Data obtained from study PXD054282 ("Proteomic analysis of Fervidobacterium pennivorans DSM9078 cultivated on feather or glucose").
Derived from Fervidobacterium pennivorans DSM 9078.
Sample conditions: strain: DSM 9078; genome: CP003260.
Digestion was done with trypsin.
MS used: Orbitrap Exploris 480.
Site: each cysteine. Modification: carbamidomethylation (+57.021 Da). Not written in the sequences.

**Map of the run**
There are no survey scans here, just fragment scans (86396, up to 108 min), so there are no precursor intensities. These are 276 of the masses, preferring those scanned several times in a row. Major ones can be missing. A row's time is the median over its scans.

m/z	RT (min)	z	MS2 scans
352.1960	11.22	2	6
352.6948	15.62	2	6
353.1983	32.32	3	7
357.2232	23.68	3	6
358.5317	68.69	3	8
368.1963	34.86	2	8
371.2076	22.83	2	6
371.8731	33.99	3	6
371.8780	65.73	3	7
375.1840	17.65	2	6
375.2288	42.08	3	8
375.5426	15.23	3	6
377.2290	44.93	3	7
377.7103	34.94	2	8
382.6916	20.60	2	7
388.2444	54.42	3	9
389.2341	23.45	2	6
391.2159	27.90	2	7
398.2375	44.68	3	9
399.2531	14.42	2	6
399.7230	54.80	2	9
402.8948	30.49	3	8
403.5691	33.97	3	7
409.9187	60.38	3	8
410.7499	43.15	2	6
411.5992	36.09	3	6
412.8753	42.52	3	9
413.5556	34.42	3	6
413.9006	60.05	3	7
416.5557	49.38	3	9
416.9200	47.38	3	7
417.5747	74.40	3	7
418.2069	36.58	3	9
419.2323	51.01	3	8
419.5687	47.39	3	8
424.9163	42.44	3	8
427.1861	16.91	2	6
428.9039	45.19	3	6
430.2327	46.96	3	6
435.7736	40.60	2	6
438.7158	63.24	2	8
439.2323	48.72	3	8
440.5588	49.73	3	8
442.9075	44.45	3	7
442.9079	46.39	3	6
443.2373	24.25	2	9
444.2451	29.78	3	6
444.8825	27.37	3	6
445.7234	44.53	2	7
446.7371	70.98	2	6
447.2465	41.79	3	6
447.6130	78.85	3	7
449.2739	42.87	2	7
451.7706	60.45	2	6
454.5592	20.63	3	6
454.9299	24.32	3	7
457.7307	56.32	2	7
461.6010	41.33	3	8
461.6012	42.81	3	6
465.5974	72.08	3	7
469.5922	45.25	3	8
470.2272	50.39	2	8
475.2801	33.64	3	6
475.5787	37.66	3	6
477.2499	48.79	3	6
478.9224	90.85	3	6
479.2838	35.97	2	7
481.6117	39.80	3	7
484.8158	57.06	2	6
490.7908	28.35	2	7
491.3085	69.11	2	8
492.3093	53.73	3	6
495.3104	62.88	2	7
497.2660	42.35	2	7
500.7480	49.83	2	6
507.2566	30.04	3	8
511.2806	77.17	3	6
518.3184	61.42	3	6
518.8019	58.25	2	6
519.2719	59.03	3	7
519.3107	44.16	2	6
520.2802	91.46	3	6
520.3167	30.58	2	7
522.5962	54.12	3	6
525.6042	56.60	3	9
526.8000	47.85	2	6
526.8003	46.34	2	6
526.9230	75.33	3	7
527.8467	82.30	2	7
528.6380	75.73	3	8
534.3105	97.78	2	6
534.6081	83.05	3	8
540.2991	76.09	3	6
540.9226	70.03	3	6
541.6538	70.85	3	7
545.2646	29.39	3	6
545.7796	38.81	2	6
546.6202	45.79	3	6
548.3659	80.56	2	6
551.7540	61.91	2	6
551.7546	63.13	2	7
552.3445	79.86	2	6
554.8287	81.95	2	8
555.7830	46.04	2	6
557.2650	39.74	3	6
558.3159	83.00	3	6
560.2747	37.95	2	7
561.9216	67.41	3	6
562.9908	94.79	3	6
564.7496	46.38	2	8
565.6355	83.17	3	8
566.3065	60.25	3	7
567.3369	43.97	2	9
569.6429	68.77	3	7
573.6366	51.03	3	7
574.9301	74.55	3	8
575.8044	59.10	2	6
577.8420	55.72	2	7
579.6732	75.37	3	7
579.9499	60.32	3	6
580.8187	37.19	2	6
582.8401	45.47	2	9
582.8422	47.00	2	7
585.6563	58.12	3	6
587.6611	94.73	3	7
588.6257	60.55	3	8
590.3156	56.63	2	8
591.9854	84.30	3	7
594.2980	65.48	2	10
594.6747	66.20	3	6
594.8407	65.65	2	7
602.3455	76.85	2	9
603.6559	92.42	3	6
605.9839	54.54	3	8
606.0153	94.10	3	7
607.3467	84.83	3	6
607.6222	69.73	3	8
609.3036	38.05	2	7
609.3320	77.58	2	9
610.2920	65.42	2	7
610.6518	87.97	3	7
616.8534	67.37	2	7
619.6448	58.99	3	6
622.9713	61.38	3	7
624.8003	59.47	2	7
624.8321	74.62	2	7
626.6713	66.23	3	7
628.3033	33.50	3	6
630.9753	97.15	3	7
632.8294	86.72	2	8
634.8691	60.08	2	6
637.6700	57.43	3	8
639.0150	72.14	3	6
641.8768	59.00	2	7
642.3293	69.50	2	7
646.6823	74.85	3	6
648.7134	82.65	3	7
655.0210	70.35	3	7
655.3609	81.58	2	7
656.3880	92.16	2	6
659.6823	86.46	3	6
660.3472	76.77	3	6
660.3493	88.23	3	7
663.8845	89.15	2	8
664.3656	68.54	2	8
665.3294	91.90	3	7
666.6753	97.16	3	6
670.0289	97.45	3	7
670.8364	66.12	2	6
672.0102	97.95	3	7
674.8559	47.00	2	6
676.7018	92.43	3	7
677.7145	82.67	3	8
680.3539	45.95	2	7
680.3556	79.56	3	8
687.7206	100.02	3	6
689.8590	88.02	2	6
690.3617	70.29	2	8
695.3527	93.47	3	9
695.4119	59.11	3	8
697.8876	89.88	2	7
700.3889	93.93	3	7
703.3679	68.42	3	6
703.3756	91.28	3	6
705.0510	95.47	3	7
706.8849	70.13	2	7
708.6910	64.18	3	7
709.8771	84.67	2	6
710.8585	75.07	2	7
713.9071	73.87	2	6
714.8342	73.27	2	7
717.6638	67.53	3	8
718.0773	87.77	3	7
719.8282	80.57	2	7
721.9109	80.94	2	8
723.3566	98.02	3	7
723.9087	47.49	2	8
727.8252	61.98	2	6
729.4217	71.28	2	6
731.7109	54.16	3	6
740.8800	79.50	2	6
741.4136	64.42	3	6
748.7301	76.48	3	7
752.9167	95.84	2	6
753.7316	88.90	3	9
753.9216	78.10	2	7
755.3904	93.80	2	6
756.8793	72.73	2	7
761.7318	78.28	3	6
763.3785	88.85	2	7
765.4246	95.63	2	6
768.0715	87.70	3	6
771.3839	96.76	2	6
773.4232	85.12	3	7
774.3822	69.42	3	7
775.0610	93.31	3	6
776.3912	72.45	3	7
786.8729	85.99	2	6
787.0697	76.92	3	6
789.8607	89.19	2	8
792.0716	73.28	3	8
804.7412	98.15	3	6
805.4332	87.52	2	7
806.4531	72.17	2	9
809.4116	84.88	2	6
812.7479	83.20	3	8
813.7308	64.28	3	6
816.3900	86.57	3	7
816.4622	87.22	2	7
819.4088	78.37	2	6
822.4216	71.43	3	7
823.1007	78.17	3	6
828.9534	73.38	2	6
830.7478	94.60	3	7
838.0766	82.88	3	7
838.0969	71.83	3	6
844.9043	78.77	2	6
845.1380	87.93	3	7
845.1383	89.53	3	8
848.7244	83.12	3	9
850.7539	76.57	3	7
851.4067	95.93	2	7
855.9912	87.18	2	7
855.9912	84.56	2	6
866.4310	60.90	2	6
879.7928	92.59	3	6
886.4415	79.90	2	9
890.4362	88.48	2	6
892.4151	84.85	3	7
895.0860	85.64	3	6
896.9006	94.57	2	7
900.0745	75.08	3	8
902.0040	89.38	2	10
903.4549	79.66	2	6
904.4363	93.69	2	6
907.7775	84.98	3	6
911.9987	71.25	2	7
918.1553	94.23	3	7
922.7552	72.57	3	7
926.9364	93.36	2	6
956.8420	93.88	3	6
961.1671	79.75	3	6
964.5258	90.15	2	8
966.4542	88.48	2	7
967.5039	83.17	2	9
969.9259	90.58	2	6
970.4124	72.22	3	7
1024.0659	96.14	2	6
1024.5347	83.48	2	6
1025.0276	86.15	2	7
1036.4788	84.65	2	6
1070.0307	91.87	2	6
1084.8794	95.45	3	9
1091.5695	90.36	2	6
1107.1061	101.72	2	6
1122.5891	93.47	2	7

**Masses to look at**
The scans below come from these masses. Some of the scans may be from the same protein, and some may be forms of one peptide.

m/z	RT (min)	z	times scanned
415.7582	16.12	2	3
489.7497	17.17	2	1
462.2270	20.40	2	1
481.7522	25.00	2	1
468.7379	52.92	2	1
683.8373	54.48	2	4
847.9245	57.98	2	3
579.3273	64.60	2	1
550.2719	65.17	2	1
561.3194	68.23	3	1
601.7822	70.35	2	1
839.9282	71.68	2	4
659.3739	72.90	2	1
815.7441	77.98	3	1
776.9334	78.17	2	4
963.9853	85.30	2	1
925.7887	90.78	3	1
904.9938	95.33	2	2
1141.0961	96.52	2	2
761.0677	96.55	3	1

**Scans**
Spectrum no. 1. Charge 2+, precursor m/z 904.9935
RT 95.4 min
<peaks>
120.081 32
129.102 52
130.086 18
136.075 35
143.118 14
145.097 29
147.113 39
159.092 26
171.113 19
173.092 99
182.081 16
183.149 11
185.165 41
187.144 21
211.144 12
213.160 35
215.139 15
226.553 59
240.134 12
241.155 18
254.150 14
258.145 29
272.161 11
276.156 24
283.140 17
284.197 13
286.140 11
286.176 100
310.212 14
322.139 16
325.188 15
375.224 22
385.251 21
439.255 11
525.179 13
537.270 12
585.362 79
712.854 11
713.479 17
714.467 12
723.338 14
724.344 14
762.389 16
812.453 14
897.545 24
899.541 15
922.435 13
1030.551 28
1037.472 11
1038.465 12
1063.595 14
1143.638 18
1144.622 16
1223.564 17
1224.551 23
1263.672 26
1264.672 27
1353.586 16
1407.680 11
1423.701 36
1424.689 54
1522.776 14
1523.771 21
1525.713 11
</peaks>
Proposed peptide: LVEQDKVFAIVGGLGTY
Confidence in the match: 70%
Lower-ranked matches: another sequence or form (prob. 30%)
Protein: Amino acid/amide ABC transporter substrate-binding protein, HAAT family (Ferpe_0633, H9UB69), if the peptide is right
Ion assignments: 120.081 imm. F, 136.075 imm. Y, 182.081 y1, 185.165 a2, 213.160 b2, 322.139 y3-H2O, 812.453 b7, 1030.551 b9, 1143.638 b10

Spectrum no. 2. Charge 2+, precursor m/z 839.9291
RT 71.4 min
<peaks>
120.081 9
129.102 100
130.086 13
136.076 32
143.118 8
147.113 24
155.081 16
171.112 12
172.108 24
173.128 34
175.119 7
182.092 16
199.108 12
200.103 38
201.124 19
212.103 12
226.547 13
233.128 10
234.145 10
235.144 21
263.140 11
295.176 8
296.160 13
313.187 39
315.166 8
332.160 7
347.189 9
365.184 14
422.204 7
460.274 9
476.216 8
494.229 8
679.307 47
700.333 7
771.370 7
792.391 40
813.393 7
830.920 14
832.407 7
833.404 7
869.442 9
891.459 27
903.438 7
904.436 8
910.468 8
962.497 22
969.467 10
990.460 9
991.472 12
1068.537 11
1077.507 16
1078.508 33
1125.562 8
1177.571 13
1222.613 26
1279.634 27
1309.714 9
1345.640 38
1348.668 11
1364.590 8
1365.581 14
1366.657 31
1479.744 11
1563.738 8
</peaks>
Proposed peptide: QALSGPYAVIGQEMSK
Confidence in the match: 99%
Lower-ranked matches: none found
Protein: Amino acid/amide ABC transporter substrate-binding protein, HAAT family (Ferpe_0633, H9UB69)
Ion assignments: 129.102 y1-H2O, 130.086 y1-NH3, 136.076 imm. Y, 143.118 int. AV-CO, 147.113 y1, 155.081 int. GP, 171.112 int. AV, 172.108 a2, 173.128 int. LS-CO, 182.092 b2-H2O, 200.103 b2, 201.124 int. LS, 234.145 y2, 295.176 b3-H2O, 296.160 b3-NH3, 313.187 b3, 332.160 int. PYA, 365.184 y3, 476.216 y4-H2O, 494.229 y4, 679.307 y6, 700.333 b7-NH3, 771.370 b8-NH3, 792.391 y7, 830.920 parent-H2O 2+, 891.459 y8, 962.497 y9, 1125.562 y10, 1222.613 y11, 1279.634 y12, 1366.657 y13, 1479.744 y14

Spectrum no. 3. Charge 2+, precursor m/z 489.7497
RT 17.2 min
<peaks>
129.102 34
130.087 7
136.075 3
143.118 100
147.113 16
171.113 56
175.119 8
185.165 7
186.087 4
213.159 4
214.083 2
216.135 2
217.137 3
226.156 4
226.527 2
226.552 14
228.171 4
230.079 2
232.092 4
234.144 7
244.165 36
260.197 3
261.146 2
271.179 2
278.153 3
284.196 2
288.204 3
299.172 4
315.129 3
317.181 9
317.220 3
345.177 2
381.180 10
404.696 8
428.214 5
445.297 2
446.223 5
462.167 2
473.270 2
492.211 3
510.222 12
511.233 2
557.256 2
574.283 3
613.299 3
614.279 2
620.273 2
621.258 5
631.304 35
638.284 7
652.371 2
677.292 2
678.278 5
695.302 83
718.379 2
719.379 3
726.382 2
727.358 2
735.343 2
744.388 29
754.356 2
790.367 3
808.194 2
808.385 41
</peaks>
Proposed peptide: AVIGQEM[Oxidation]SK
Confidence in the match: 99%
Lower-ranked matches: none found
Protein: Amino acid/amide ABC transporter substrate-binding protein, HAAT family (Ferpe_0633, H9UB69)
Ion assignments: 129.102 y1-H2O, 130.087 y1-NH3, 143.118 a2, 147.113 y1, 171.113 b2, 185.165 int. VI-CO, 186.087 int. GQ, 213.159 int. VI, 216.135 y2-H2O, 234.144 y2, 284.196 b3, 299.172 int. IGQ, 315.129 int. GQE, 317.181 y3-CH4SO, 381.180 y3, 404.696 y7 2+, 428.214 int. IGQE, 446.223 y4-CH4SO, 462.167 int. GQEM[Oxidation], 492.211 y4-H2O, 510.222 y4, 574.283 y5-CH4SO, 620.273 y5-H2O, 621.258 y5-NH3, 631.304 y6-CH4SO, 638.284 y5, 677.292 y6-H2O, 678.278 y6-NH3, 695.302 y6, 744.388 y7-CH4SO, 808.385 y7

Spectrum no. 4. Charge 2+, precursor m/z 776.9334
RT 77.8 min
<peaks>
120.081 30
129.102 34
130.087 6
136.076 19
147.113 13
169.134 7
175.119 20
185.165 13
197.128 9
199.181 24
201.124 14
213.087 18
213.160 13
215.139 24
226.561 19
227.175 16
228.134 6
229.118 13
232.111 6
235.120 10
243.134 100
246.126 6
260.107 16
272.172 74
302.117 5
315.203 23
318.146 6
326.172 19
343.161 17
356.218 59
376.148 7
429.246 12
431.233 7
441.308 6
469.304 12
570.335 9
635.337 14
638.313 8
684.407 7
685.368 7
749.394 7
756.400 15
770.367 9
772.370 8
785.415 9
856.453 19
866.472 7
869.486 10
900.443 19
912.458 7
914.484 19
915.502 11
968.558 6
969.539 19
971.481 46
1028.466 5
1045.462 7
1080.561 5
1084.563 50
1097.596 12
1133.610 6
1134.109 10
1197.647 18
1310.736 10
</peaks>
Proposed peptide: IELIIADDQLNPAK
Confidence in the match: 99%
Lower-ranked matches: none found
Protein: Amino acid/amide ABC transporter substrate-binding protein, HAAT family (Ferpe_0633, H9UB69)
Ion assignments: 129.102 y1-H2O, 130.087 y1-NH3, 147.113 y1, 201.124 y2-NH3, 215.139 a2, 243.134 b2, 315.203 y3, 356.218 b3, 429.246 y4, 441.308 a4, 469.304 b4, 785.415 y7, 900.443 y8, 971.481 y9, 1084.563 y10, 1197.647 y11, 1310.736 y12
Probably mixed in: INDLQLGDIEGIPR, charge 2, m/z 776.92; its peaks: 175.119 y1, 228.134 b2, 272.172 y2, 343.161 b3, 684.407 y6, 856.453 y8, 969.539 y9, 1097.596 y10

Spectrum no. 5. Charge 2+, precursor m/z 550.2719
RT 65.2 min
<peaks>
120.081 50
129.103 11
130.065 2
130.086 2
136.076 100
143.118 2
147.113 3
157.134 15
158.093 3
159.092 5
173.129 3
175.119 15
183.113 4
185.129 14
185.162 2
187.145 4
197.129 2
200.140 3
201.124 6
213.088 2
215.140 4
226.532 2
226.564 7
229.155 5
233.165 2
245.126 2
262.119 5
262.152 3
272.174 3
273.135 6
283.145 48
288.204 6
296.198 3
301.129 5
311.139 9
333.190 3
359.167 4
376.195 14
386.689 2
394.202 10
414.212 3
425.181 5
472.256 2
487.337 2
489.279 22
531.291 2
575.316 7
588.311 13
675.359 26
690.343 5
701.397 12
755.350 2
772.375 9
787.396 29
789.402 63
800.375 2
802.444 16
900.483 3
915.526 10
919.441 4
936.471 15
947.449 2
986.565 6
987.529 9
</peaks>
Proposed peptide: YFNWINSR
Confidence in the match: 99%
Lower-ranked matches: none found
Protein: Amino acid/amide ABC transporter substrate-binding protein, HAAT family (Ferpe_0633, H9UB69)
Ion assignments: 120.081 imm. F, 136.076 imm. Y, 158.093 y1-NH3, 159.092 imm. W, 175.119 y1, 245.126 y2-NH3, 262.119 int. FN, 262.152 y2, 273.135 int. NW-CO, 283.145 a2, 301.129 int. NW, 311.139 b2, 359.167 y3-NH3, 376.195 y3, 386.689 y6-NH3 2+, 414.212 int. NWI, 425.181 b3, 472.256 y4-NH3, 489.279 y4, 675.359 y5, 772.375 y6-NH3, 789.402 y6, 919.441 y7-NH3, 936.471 y7

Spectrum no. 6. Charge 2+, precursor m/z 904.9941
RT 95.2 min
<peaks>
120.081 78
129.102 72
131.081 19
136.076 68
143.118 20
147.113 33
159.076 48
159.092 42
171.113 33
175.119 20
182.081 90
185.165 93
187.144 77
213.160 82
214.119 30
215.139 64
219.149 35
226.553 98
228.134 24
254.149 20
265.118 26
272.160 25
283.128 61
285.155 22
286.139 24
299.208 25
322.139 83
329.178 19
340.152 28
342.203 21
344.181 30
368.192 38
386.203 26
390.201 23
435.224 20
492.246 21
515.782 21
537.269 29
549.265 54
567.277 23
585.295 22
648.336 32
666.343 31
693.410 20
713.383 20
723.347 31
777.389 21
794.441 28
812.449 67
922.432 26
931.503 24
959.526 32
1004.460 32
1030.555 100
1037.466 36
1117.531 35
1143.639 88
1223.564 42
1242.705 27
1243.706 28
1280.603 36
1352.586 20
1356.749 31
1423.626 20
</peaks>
Proposed peptide: LVEQDKVFAIVGGLGTY
Confidence in the match: 99%
Lower-ranked matches: none found
Protein: Amino acid/amide ABC transporter substrate-binding protein, HAAT family (Ferpe_0633, H9UB69)
Ion assignments: 120.081 imm. F, 131.081 int. GT-CO, 136.076 imm. Y, 143.118 int. GL-CO, 159.076 int. GT, 171.113 int. GL, 182.081 y1, 185.165 a2, 213.160 b2, 214.119 int. VGG, 228.134 int. GGL, 254.149 int. LGT-H2O, 265.118 y2-H2O, 272.160 int. LGT, 283.128 y2, 285.155 int. GGLG, 322.139 y3-H2O, 340.152 y3, 342.203 b3, 435.224 y4-H2O, 492.246 y5-H2O, 515.782 b9 2+, 549.265 y6-H2O, 567.277 y6, 648.336 y7-H2O, 666.343 y7, 713.383 b6, 794.441 b7-H2O, 812.449 b7, 959.526 b8, 1030.555 b9, 1143.639 b10, 1242.705 b11, 1243.706 b11 isotope, 1356.749 b13

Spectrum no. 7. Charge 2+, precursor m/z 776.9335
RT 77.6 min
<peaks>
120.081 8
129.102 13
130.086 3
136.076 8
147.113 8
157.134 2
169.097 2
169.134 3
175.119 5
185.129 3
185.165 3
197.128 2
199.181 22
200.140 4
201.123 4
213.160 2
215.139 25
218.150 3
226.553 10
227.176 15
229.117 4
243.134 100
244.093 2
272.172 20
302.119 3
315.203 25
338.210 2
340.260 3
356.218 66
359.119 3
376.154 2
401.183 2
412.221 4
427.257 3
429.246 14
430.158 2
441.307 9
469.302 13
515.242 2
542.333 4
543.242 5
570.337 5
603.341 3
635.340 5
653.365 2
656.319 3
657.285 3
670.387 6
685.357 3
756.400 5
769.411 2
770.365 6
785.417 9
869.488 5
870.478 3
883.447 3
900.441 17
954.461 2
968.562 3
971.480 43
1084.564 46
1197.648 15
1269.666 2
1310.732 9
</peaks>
Same precursor as scan 4 and at about the same time. Recurring here: that scan's y3, y4, y7, y8, y9, y10, y11 and y12.
Proposed peptide: IELIIADDQLNPAK
Confidence in the match: 99%
Lower-ranked matches: none found
Protein: Amino acid/amide ABC transporter substrate-binding protein, HAAT family (Ferpe_0633, H9UB69)
Ion assignments: 129.102 y1-H2O, 130.086 y1-NH3, 147.113 y1, 157.134 int. IA-CO, 169.097 int. PA, 185.129 int. IA, 199.181 int. LI-CO, 200.140 y2-H2O, 201.123 y2-NH3, 215.139 a2, 218.150 y2, 227.176 int. LI, 243.134 b2, 244.093 int. DQ, 315.203 y3, 338.210 b3-H2O, 340.260 int. LII, 356.218 b3, 359.119 int. DDQ, 412.221 y4-NH3, 429.246 y4, 430.158 int. ADDQ, 441.307 a4, 469.302 b4, 542.333 y5, 653.365 y6-NH3, 670.387 y6, 785.417 y7, 900.441 y8, 954.461 y9-NH3, 971.480 y9, 1084.564 y10, 1197.648 y11, 1310.732 y12

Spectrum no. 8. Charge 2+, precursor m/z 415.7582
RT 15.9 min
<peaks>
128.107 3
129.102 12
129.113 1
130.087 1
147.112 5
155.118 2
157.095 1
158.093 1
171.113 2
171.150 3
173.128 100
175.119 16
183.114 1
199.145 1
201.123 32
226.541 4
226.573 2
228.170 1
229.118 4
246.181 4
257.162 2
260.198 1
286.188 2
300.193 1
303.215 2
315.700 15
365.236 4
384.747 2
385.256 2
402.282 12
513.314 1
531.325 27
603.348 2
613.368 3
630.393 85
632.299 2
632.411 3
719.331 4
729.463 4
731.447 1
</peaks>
Proposed peptide: TVVEVKR
Confidence in the match: 99%
Lower-ranked matches: none found
Protein: Amino acid/amide ABC transporter substrate-binding protein, HAAT family (Ferpe_0633, H9UB69)
Ion assignments: 129.113 imm. R, 158.093 y1-NH3, 171.150 int. VV-CO, 173.128 a2, 175.119 y1, 183.114 b2-H2O, 199.145 int. VV, 201.123 b2, 228.170 int. VK, 229.118 int. VE, 257.162 y4-H2O 2+, 286.188 y2-NH3, 300.193 b3, 303.215 y2, 315.700 y5 2+, 365.236 y6 2+, 385.256 y3-NH3, 402.282 y3, 513.314 y4-H2O, 531.325 y4, 613.368 y5-NH3, 630.393 y5, 729.463 y6

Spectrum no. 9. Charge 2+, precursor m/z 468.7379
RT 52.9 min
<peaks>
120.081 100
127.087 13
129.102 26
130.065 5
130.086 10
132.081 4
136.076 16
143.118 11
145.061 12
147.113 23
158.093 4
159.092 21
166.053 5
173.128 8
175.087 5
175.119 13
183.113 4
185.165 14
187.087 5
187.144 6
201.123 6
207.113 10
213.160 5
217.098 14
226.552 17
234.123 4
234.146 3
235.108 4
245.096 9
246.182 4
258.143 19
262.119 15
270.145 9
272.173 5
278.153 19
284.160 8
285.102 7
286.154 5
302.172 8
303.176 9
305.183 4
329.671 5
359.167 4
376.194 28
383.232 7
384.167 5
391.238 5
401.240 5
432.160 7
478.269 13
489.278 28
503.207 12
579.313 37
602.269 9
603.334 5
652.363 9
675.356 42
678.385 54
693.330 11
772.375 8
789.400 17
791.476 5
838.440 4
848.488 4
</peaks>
Relative to scan 5, this peptide measures about 163.07 Da lighter. Shared peaks include scan 5's y1, y3, y4, y5 and y6. Shifted by that mass: scan 5's b3 to 262.119 (b2 here).
Proposed peptide: FNWINSR
Confidence in the match: 99%
Lower-ranked matches: none found
Protein: Amino acid/amide ABC transporter substrate-binding protein, HAAT family (Ferpe_0633, H9UB69)
Ion assignments: 120.081 imm. F, 158.093 y1-NH3, 159.092 imm. W, 175.119 y1, 234.123 a2, 262.119 b2, 329.671 y5-NH3 2+, 359.167 y3-NH3, 376.194 y3, 489.278 y4, 675.356 y5, 772.375 y6-NH3, 789.400 y6

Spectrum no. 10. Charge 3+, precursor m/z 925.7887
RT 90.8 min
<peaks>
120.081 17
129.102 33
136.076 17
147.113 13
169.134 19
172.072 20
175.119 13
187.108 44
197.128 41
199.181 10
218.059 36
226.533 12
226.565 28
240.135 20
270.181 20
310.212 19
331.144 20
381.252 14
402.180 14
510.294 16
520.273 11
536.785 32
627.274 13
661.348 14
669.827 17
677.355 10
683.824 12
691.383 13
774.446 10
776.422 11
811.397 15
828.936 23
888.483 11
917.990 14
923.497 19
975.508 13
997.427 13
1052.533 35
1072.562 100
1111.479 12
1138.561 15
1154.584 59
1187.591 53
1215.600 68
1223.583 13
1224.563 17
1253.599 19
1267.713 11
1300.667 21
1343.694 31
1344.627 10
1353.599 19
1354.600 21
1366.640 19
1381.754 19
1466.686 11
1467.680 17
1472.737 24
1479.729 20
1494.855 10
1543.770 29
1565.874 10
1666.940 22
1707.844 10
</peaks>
Proposed peptide: GCLAVMDYLEQNKVPFVYQGAGTSK
Confidence in the match: 90%
Lower-ranked matches: none found
Protein: Amino acid/amide ABC transporter substrate-binding protein, HAAT family (Ferpe_0633, H9UB69)
Ion assignments: 120.081 imm. F, 129.102 y1-H2O, 136.076 imm. Y, 147.113 y1, 218.059 b2, 331.144 b3, 402.180 b4, 520.273 y6, 691.383 y13 2+, 811.397 y8, 1154.584 y11, 1187.591 y21 2+, 1381.754 y13

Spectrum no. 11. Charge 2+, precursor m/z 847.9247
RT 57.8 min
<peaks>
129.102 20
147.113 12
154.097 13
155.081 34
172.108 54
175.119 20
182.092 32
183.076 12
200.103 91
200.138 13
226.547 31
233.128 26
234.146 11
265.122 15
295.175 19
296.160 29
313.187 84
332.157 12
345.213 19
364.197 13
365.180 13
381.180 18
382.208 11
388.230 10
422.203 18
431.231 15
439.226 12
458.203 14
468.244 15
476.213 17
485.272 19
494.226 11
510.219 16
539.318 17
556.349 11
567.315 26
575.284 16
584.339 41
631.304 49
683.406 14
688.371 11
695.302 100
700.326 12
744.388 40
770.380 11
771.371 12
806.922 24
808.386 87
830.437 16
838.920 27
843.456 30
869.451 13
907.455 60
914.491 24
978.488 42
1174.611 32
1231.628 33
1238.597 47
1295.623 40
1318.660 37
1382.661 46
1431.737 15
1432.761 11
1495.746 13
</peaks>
Against scan 2, this peptide measures about 15.99 Da heavier. Recurring here: scan 2's b2, b3, y1 and y2. Shifted by that mass: scan 2's y3 to 381.180, y4 to 510.219, y6 to 695.302, y7 to 808.386, y8 to 907.455.
Proposed peptide: QALSGPYAVIGQEM[Oxidation]SK
Confidence in the match: 99%
Lower-ranked matches: none found
Protein: Amino acid/amide ABC transporter substrate-binding protein, HAAT family (Ferpe_0633, H9UB69)
Ion assignments: 129.102 y1-H2O, 147.113 y1, 155.081 int. GP, 172.108 a2, 182.092 b2-H2O, 183.076 b2-NH3, 200.103 b2, 234.146 y2, 295.175 b3-H2O, 296.160 b3-NH3, 313.187 b3, 381.180 y3, 382.208 b4-H2O, 431.231 int. PYAV, 439.226 b5-H2O, 510.219 y4, 631.304 y6-CH4SO, 695.302 y6, 700.326 b7-NH3, 744.388 y7-CH4SO, 770.380 b8-H2O, 771.371 b8-NH3, 808.386 y7, 838.920 parent-H2O 2+, 843.456 y8-CH4SO, 869.451 b9-H2O, 907.455 y8, 914.491 y9-CH4SO, 978.488 y9, 1174.611 y11-CH4SO, 1231.628 y12-CH4SO, 1238.597 y11, 1295.623 y12, 1318.660 y13-CH4SO, 1382.661 y13, 1431.737 y14-CH4SO, 1495.746 y14

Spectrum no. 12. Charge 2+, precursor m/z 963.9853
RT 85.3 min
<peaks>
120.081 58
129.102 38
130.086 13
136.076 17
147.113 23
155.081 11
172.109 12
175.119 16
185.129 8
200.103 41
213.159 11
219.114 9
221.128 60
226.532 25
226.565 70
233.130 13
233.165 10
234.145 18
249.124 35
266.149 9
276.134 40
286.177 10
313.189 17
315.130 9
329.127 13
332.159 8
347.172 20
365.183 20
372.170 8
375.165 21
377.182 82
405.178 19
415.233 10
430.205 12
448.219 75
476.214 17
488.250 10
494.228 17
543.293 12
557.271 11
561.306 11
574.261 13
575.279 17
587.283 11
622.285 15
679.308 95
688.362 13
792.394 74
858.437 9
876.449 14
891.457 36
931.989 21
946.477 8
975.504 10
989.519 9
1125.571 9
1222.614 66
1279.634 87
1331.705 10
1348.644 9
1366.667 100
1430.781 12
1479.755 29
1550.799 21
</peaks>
Relative to scan 2, the neutral mass is about 248.11 Da heavier. Recurring here: that scan's y6, y7, y8, y10, y11, y12, y13 and y14. Moved by the same mass: that scan's b2 to 448.219 (b4 here), b3 to 561.306 (b5 here).
Proposed peptide: TFQALSGPYAVIGQEMSK
Confidence in the match: 99%
Lower-ranked matches: none found
Protein: Amino acid/amide ABC transporter substrate-binding protein, HAAT family (Ferpe_0633, H9UB69)
Ion assignments: 120.081 imm. F, 129.102 y1-H2O, 130.086 y1-NH3, 136.076 imm. Y, 147.113 y1, 155.081 int. GP, 172.109 int. QA-CO, 185.129 int. AL, 200.103 int. QA, 213.159 int. VI, 221.128 a2, 234.145 y2, 249.124 b2, 276.134 int. FQ, 313.189 int. QAL, 315.130 int. GQE, 332.159 int. PYA, 347.172 y3-H2O, 365.183 y3, 377.182 b3, 405.178 int. SGPY, 430.205 b4-H2O, 448.219 b4, 476.214 y4-H2O, 494.228 y4, 543.293 b5-H2O, 561.306 b5, 622.285 y5, 679.308 y6, 792.394 y7, 891.457 y8, 1125.571 y10, 1222.614 y11, 1279.634 y12, 1348.644 y13-H2O, 1366.667 y13, 1479.755 y14, 1550.799 y15

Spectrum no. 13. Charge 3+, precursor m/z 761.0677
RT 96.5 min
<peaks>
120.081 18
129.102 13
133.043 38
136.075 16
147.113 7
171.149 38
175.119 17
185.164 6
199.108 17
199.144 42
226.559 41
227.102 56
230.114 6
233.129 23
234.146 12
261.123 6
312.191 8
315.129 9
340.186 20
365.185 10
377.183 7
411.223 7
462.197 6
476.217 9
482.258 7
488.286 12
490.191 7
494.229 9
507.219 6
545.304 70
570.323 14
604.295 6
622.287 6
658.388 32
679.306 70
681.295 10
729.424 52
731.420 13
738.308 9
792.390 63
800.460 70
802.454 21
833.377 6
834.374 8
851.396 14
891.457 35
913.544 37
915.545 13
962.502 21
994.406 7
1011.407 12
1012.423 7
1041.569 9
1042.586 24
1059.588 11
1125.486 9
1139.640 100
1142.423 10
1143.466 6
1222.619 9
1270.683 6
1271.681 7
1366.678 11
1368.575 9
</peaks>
Compared with scan 12, this peptide measures about 354.23 Da heavier. Shared peaks include scan 12's y3, y4, y5, y6, y7, y8, y11 and y13. Moved by the same mass: scan 12's b3 to 731.420 (b7 here), b4 to 802.454 (b8 here), b5 to 915.545 (b9 here).
Proposed peptide: VVVGTFQALSGPYAVIGQEMSK
Confidence in the match: 99%
Lower-ranked matches: none found
Protein: Amino acid/amide ABC transporter substrate-binding protein, HAAT family (Ferpe_0633, H9UB69)
Ion assignments: 120.081 imm. F, 129.102 y1-H2O, 136.075 imm. Y, 147.113 y1, 171.149 a2, 199.144 b2, 234.146 y2, 315.129 int. GQE, 365.185 y3, 377.183 int. TFQ, 476.217 y4-H2O, 494.229 y4, 622.287 y5, 679.306 y6, 731.420 b7, 792.390 y7, 802.454 b8, 891.457 y8, 915.545 b9, 962.502 y9, 1041.569 b11-H2O, 1059.588 b11, 1222.619 y11, 1366.678 y13

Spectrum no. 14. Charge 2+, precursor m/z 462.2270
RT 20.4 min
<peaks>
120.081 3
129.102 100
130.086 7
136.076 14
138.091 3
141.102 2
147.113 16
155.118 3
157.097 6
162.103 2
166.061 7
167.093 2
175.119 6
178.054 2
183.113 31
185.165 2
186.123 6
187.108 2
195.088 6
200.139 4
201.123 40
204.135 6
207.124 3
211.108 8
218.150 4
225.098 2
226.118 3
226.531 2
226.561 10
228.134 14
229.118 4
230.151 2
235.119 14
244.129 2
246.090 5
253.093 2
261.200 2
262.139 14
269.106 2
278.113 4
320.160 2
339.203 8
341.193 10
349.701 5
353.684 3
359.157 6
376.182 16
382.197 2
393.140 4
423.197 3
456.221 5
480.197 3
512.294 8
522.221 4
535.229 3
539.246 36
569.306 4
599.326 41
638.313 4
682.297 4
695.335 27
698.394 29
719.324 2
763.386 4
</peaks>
Proposed peptide: EVGVYNDK
Confidence in the match: 99%
Lower-ranked matches: none found
Protein: Amino acid/amide ABC transporter substrate-binding protein, HAAT family (Ferpe_0633, H9UB69)
Ion assignments: 129.102 y1-H2O, 130.086 y1-NH3, 136.076 imm. Y, 147.113 y1, 201.123 a2, 211.108 b2-H2O, 229.118 b2, 244.129 y2-H2O, 262.139 y2, 320.160 int. GVY, 359.157 y3-NH3, 376.182 y3, 393.140 int. YND, 522.221 y4-NH3, 539.246 y4, 638.313 y5, 695.335 y6

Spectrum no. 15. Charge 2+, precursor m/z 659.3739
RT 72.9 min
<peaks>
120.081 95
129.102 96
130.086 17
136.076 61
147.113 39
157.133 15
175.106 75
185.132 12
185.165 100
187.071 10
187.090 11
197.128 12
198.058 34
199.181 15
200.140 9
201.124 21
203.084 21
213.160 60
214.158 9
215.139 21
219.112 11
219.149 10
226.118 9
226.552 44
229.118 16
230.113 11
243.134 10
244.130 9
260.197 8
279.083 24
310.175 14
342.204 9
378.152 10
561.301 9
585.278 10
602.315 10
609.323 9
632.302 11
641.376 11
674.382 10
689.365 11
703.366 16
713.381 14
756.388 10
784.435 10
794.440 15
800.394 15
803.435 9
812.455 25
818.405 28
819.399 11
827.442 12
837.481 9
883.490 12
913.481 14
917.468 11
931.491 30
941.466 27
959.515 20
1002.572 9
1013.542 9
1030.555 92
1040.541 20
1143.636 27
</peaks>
Against scan 6, the neutral mass is about 491.24 Da lighter. Shared peaks include scan 6's b2, b3, b6, b7, b8, b9 and b10. Shifted by that mass: scan 6's y7 to 175.106 (y2 here).
Proposed peptide: LVEQDKVFAIVG
Confidence in the match: 99%
Lower-ranked matches: none found
Protein: Amino acid/amide ABC transporter substrate-binding protein, HAAT family (Ferpe_0633, H9UB69)
Ion assignments: 120.081 imm. F, 175.106 y2, 185.165 a2, 213.160 b2, 342.204 b3, 585.278 b5, 713.381 b6, 794.440 b7-H2O, 812.455 b7, 959.515 b8, 1013.542 b9-NH3, 1030.555 b9, 1143.636 b10

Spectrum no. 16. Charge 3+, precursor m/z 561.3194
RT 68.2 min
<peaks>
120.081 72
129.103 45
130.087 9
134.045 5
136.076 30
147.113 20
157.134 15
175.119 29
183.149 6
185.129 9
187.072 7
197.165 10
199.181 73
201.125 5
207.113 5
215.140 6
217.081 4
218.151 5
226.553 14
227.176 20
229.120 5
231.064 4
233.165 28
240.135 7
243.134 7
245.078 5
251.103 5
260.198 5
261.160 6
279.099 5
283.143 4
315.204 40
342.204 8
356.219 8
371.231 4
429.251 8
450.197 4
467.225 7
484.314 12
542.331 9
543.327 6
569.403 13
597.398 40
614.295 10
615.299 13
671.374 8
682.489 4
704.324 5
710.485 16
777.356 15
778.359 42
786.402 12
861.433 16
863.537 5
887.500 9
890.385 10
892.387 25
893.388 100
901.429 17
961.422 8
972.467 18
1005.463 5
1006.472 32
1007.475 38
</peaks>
Compared with scan 7, the neutral mass is about 129.08 Da heavier. Recurring here: scan 7's y1, y2, y3, y4 and y5.
Proposed peptide: KIELIIADDQ[Deamidated]LNPAK
Confidence in the match: 98%
Lower-ranked matches: none found
Protein: Amino acid/amide ABC transporter substrate-binding protein, HAAT family (Ferpe_0633, H9UB69)
Ion assignments: 129.103 y1-H2O, 130.087 y1-NH3, 147.113 y1, 201.125 y2-NH3, 218.151 y2, 283.143 int. NPA, 315.204 y3, 356.219 int. IEL, 371.231 b3, 429.251 y4, 484.314 b4, 542.331 y5, 569.403 a5, 597.398 b5, 671.374 y6, 682.489 a6, 710.485 b6, 786.402 y7, 901.429 y8, 972.467 y9

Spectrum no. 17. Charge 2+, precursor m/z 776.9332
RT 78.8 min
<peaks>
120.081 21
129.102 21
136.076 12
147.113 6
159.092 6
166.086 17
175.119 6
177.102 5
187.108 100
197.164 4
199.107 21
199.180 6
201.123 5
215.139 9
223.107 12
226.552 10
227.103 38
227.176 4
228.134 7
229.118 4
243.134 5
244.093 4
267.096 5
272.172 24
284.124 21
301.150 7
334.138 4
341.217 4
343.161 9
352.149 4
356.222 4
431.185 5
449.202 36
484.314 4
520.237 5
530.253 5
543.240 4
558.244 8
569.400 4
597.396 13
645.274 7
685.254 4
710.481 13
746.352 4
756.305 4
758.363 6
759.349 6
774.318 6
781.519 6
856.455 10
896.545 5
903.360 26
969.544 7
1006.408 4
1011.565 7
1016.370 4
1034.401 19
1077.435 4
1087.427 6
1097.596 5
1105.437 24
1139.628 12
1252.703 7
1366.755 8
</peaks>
Relative to scan 16, this peptide measures about 129.08 Da lighter. Recurring here: scan 16's b4, b5 and b6.
Proposed peptide: KIELIIADDQLNPA
Confidence in the match: 99%
Lower-ranked matches: none found
Protein: Amino acid/amide ABC transporter substrate-binding protein, HAAT family (Ferpe_0633, H9UB69)
Ion assignments: 187.108 y2, 284.124 y3-NH3, 301.150 y3, 484.314 b4, 569.400 a5, 597.396 b5, 710.481 b6, 781.519 b7, 896.545 b8, 1011.565 b9, 1139.628 b10, 1252.703 b11, 1366.755 b12

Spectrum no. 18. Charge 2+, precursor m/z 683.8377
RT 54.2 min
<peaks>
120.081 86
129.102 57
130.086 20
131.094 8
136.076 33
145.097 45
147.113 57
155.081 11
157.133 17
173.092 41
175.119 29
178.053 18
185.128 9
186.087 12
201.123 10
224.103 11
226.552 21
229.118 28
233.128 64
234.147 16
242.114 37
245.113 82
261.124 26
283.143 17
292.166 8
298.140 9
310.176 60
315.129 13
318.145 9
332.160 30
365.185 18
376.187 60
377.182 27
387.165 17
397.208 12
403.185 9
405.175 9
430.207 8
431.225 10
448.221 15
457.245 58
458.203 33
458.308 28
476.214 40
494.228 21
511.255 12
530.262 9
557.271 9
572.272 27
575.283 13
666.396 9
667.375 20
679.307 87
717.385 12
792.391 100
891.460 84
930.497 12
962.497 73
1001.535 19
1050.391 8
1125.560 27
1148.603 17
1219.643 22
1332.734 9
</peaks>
Against scan 2, the neutral mass is about 312.18 Da lighter. Shared peaks include scan 2's y2, y3, y4, y6, y7, y8, y9 and y10.
Proposed peptide: SGPYAVIGQEMSK
Confidence in the match: 99%
Lower-ranked matches: none found
Protein: Amino acid/amide ABC transporter substrate-binding protein, HAAT family (Ferpe_0633, H9UB69)
Ion assignments: 129.102 y1-H2O, 130.086 y1-NH3, 136.076 imm. Y, 147.113 y1, 224.103 b3-H2O, 234.147 y2, 242.114 b3, 315.129 int. GQE, 318.145 int. GPY, 332.160 int. PYA, 365.185 y3, 377.182 a4, 387.165 b4-H2O, 405.175 b4, 448.221 a5, 458.203 b5-H2O, 476.214 b5, 494.228 y4, 557.271 b6-H2O, 575.283 b6, 679.307 y6, 792.391 y7, 891.460 y8, 962.497 y9, 1125.560 y10

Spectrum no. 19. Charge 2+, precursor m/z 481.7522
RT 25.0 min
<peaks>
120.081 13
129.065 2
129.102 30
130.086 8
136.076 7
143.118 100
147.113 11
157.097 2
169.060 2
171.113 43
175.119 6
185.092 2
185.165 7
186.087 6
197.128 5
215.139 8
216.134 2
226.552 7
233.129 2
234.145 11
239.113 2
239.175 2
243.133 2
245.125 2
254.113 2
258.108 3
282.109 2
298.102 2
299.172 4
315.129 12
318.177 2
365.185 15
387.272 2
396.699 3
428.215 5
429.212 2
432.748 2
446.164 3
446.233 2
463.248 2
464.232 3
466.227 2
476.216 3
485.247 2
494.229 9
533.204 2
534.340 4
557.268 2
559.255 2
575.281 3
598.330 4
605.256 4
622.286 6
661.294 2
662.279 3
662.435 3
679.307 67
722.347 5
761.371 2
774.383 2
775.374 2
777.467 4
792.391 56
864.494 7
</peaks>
Relative to scan 3, this peptide measures about 16.00 Da lighter. Shared peaks include that scan's b2, y1 and y2. Moved by the same mass: scan 3's y3 to 365.185, y4 to 494.229, y5 to 622.286, y6 to 679.307, y7 to 792.391.
Proposed peptide: AVIGQEMSK
Confidence in the match: 99%
Lower-ranked matches: none found
Protein: Amino acid/amide ABC transporter substrate-binding protein, HAAT family (Ferpe_0633, H9UB69)
Ion assignments: 129.102 y1-H2O, 130.086 y1-NH3, 143.118 a2, 147.113 y1, 171.113 b2, 186.087 int. GQ, 216.134 y2-H2O, 234.145 y2, 258.108 int. QE, 299.172 int. IGQ, 315.129 int. GQE, 365.185 y3, 396.699 y7 2+, 428.215 int. IGQE, 446.233 y8 2+, 476.216 y4-H2O, 494.229 y4, 605.256 y5-NH3, 622.286 y5, 661.294 y6-H2O, 662.279 y6-NH3, 679.307 y6, 774.383 y7-H2O, 792.391 y7

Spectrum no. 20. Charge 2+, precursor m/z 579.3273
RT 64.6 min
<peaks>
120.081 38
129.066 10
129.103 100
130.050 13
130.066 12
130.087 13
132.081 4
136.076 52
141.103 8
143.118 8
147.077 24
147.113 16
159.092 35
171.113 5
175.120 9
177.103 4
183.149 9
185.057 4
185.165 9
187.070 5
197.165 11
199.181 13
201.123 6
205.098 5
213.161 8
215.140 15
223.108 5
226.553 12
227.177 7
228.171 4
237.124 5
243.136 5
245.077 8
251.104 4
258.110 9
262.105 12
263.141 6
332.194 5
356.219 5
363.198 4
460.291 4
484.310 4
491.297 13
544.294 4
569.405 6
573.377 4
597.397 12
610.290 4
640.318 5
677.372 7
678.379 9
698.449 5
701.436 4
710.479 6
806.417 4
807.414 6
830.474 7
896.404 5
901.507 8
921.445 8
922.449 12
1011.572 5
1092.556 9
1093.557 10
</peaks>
Compared with scan 17, the neutral mass is about 395.21 Da lighter. Recurring here: scan 17's b4, b5, b6 and b9.
Proposed peptide: KIELIIADDQ
Confidence in the match: 75%
Lower-ranked matches: another sequence or form (prob. 25%)
Protein: Amino acid/amide ABC transporter substrate-binding protein, HAAT family (Ferpe_0633, H9UB69), if the peptide is right
Ion assignments: 129.066 y1-H2O, 130.050 y1-NH3, 147.077 y1, 245.077 y2-NH3, 262.105 y2, 484.310 b4, 569.405 a5, 597.397 b5, 710.479 b6, 1011.572 b9

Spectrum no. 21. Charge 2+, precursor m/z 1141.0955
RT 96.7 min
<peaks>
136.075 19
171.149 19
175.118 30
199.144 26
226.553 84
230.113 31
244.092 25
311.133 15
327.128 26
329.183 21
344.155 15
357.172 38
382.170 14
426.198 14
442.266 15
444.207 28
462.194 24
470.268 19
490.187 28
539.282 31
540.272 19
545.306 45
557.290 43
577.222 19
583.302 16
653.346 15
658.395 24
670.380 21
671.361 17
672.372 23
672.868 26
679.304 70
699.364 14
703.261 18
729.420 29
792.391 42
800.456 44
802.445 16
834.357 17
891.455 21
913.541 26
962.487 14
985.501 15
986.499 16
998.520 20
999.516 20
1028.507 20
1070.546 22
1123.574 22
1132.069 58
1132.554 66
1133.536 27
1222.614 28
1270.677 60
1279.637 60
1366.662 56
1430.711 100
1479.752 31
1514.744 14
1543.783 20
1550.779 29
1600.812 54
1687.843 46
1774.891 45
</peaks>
Same neutral mass as scan 13, at another charge and at about the same time. Shared peaks include scan 13's b2, b8, y6, y7, y8, y9, y11 and y13.
Proposed peptide: VVVGTFQALSGPYAVIGQEMSK
Confidence in the match: 90%
Lower-ranked matches: none found
Protein: Amino acid/amide ABC transporter substrate-binding protein, HAAT family (Ferpe_0633, H9UB69)
Ion assignments: 136.075 imm. Y, 171.149 a2, 199.144 b2, 329.183 int. ALSG, 679.304 y6, 792.391 y7, 802.445 b8, 891.455 y8, 962.487 y9, 1222.614 y11, 1279.637 y12, 1366.662 y13, 1479.752 y14, 1550.779 y15
Probably mixed in: QTNYSSGLCMPEIAALGALER, charge 2, m/z 1141.05; its peaks: 175.118 y1, 230.113 b2, 344.155 b3, 545.306 y5, 729.420 y7, 800.456 y8, 913.541 y9, 1270.677 y12, 1430.711 y13, 1543.783 y14, 1600.812 y15, 1687.843 y16

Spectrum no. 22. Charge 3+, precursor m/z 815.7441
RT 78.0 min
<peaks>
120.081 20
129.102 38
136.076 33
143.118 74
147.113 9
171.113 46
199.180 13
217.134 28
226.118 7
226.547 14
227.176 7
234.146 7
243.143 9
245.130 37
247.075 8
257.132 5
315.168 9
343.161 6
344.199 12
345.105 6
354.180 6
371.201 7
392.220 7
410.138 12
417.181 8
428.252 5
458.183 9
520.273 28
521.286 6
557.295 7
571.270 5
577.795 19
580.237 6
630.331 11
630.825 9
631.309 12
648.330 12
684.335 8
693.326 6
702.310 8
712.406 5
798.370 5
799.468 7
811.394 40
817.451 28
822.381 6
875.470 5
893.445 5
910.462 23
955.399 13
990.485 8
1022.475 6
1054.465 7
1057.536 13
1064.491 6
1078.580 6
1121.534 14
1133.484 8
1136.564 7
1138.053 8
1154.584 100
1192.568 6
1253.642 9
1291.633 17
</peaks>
Relative to scan 10, this peptide measures about 330.13 Da lighter. The peaks in common include that scan's y1, y6, y8 and y11.
Proposed peptide: AVMDYLEQNKVPFVYQGAGTSK
Confidence in the match: 99%
Lower-ranked matches: none found
Protein: Amino acid/amide ABC transporter substrate-binding protein, HAAT family (Ferpe_0633, H9UB69)
Ion assignments: 120.081 imm. F, 129.102 y1-H2O, 136.076 imm. Y, 143.118 a2, 147.113 y1, 171.113 b2, 217.134 int. PF-CO, 234.146 y2, 245.130 int. PF, 247.075 int. MD, 344.199 int. VPF, 371.201 int. QNK, 392.220 y4, 410.138 int. MDY, 417.181 b4, 520.273 y6, 577.795 y11 2+, 580.237 b5, 631.309 y7-NH3, 648.330 y7, 693.326 b6, 811.394 y8, 822.381 b7, 893.445 y9-NH3, 910.462 y9, 1057.536 y10, 1136.564 y11-H2O, 1138.053 y20 2+, 1154.584 y11, 1192.568 b10, 1253.642 y12, 1291.633 b11

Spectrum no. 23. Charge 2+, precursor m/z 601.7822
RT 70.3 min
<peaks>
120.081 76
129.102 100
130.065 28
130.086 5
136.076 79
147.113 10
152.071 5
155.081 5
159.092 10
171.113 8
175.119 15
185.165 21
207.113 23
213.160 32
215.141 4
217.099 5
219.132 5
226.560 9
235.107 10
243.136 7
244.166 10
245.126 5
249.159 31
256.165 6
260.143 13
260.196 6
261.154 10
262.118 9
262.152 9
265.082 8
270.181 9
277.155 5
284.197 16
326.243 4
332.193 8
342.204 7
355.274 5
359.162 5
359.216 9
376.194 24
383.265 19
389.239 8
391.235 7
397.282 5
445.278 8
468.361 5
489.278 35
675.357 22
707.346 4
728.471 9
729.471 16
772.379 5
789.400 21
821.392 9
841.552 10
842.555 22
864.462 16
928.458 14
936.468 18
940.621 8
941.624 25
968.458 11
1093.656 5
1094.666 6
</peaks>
Proposed peptide: AYFNW[Dioxidation]INSR
Confidence in the match: 30%
Lower-ranked matches: another sequence or form (prob. 70%)
Protein: Amino acid/amide ABC transporter substrate-binding protein, HAAT family (Ferpe_0633, H9UB69), if the peptide is right
Ion assignments: 120.081 imm. F, 136.076 imm. Y, 159.092 imm. W, 175.119 y1, 207.113 a2, 217.099 b2-H2O, 235.107 b2, 245.126 y2-NH3, 262.152 y2, 376.194 y3, 489.278 y4, 707.346 y5, 821.392 y6, 968.458 y7

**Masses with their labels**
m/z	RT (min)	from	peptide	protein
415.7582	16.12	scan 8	TVVEVKR	Amino acid/amide ABC transporter substrate-binding protein, HAAT family (H9UB69)
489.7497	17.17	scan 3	AVIGQEM[Oxidation]SK	Amino acid/amide ABC transporter substrate-binding protein, HAAT family (H9UB69)
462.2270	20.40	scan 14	EVGVYNDK	Amino acid/amide ABC transporter substrate-binding protein, HAAT family (H9UB69)
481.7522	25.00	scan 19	AVIGQEMSK	Amino acid/amide ABC transporter substrate-binding protein, HAAT family (H9UB69)
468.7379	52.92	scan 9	FNWINSR	Amino acid/amide ABC transporter substrate-binding protein, HAAT family (H9UB69)
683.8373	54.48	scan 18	SGPYAVIGQEMSK	Amino acid/amide ABC transporter substrate-binding protein, HAAT family (H9UB69)
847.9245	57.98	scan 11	QALSGPYAVIGQEM[Oxidation]SK	Amino acid/amide ABC transporter substrate-binding protein, HAAT family (H9UB69)
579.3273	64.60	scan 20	KIELIIADDQ (uncertain)	Amino acid/amide ABC transporter substrate-binding protein, HAAT family (H9UB69), if the peptide is right
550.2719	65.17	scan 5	YFNWINSR	Amino acid/amide ABC transporter substrate-binding protein, HAAT family (H9UB69)
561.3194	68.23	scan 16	KIELIIADDQ[Deamidated]LNPAK	Amino acid/amide ABC transporter substrate-binding protein, HAAT family (H9UB69)
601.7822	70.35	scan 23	AYFNW[Dioxidation]INSR (only a guess)	Amino acid/amide ABC transporter substrate-binding protein, HAAT family (H9UB69), if the peptide is right
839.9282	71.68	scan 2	QALSGPYAVIGQEMSK	Amino acid/amide ABC transporter substrate-binding protein, HAAT family (H9UB69)
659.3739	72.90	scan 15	LVEQDKVFAIVG	Amino acid/amide ABC transporter substrate-binding protein, HAAT family (H9UB69)
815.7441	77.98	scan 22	AVMDYLEQNKVPFVYQGAGTSK	Amino acid/amide ABC transporter substrate-binding protein, HAAT family (H9UB69)
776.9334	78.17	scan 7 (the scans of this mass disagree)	IELIIADDQLNPAK	Amino acid/amide ABC transporter substrate-binding protein, HAAT family (H9UB69)
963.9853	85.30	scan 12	TFQALSGPYAVIGQEMSK	Amino acid/amide ABC transporter substrate-binding protein, HAAT family (H9UB69)
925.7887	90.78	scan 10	GCLAVMDYLEQNKVPFVYQGAGTSK	Amino acid/amide ABC transporter substrate-binding protein, HAAT family (H9UB69)
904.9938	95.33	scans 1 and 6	LVEQDKVFAIVGGLGTY	Amino acid/amide ABC transporter substrate-binding protein, HAAT family (H9UB69)
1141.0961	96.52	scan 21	VVVGTFQALSGPYAVIGQEMSK	Amino acid/amide ABC transporter substrate-binding protein, HAAT family (H9UB69)
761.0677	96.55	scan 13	VVVGTFQALSGPYAVIGQEMSK	Amino acid/amide ABC transporter substrate-binding protein, HAAT family (H9UB69)

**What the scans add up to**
- Scans 2, 3, 4, 5, 6, 7, 8, 9, 10, 11, 12, 13, 14, 15, 16, 17, 18, 19, 21 and 22: 16 peptides of Amino acid/amide ABC transporter substrate-binding protein, HAAT family (Ferpe_0633, H9UB69). These scans cover residues 20-49, 54-61 and 68-131 of its 386 residues. Scans 1, 20 and 23 may belong here too.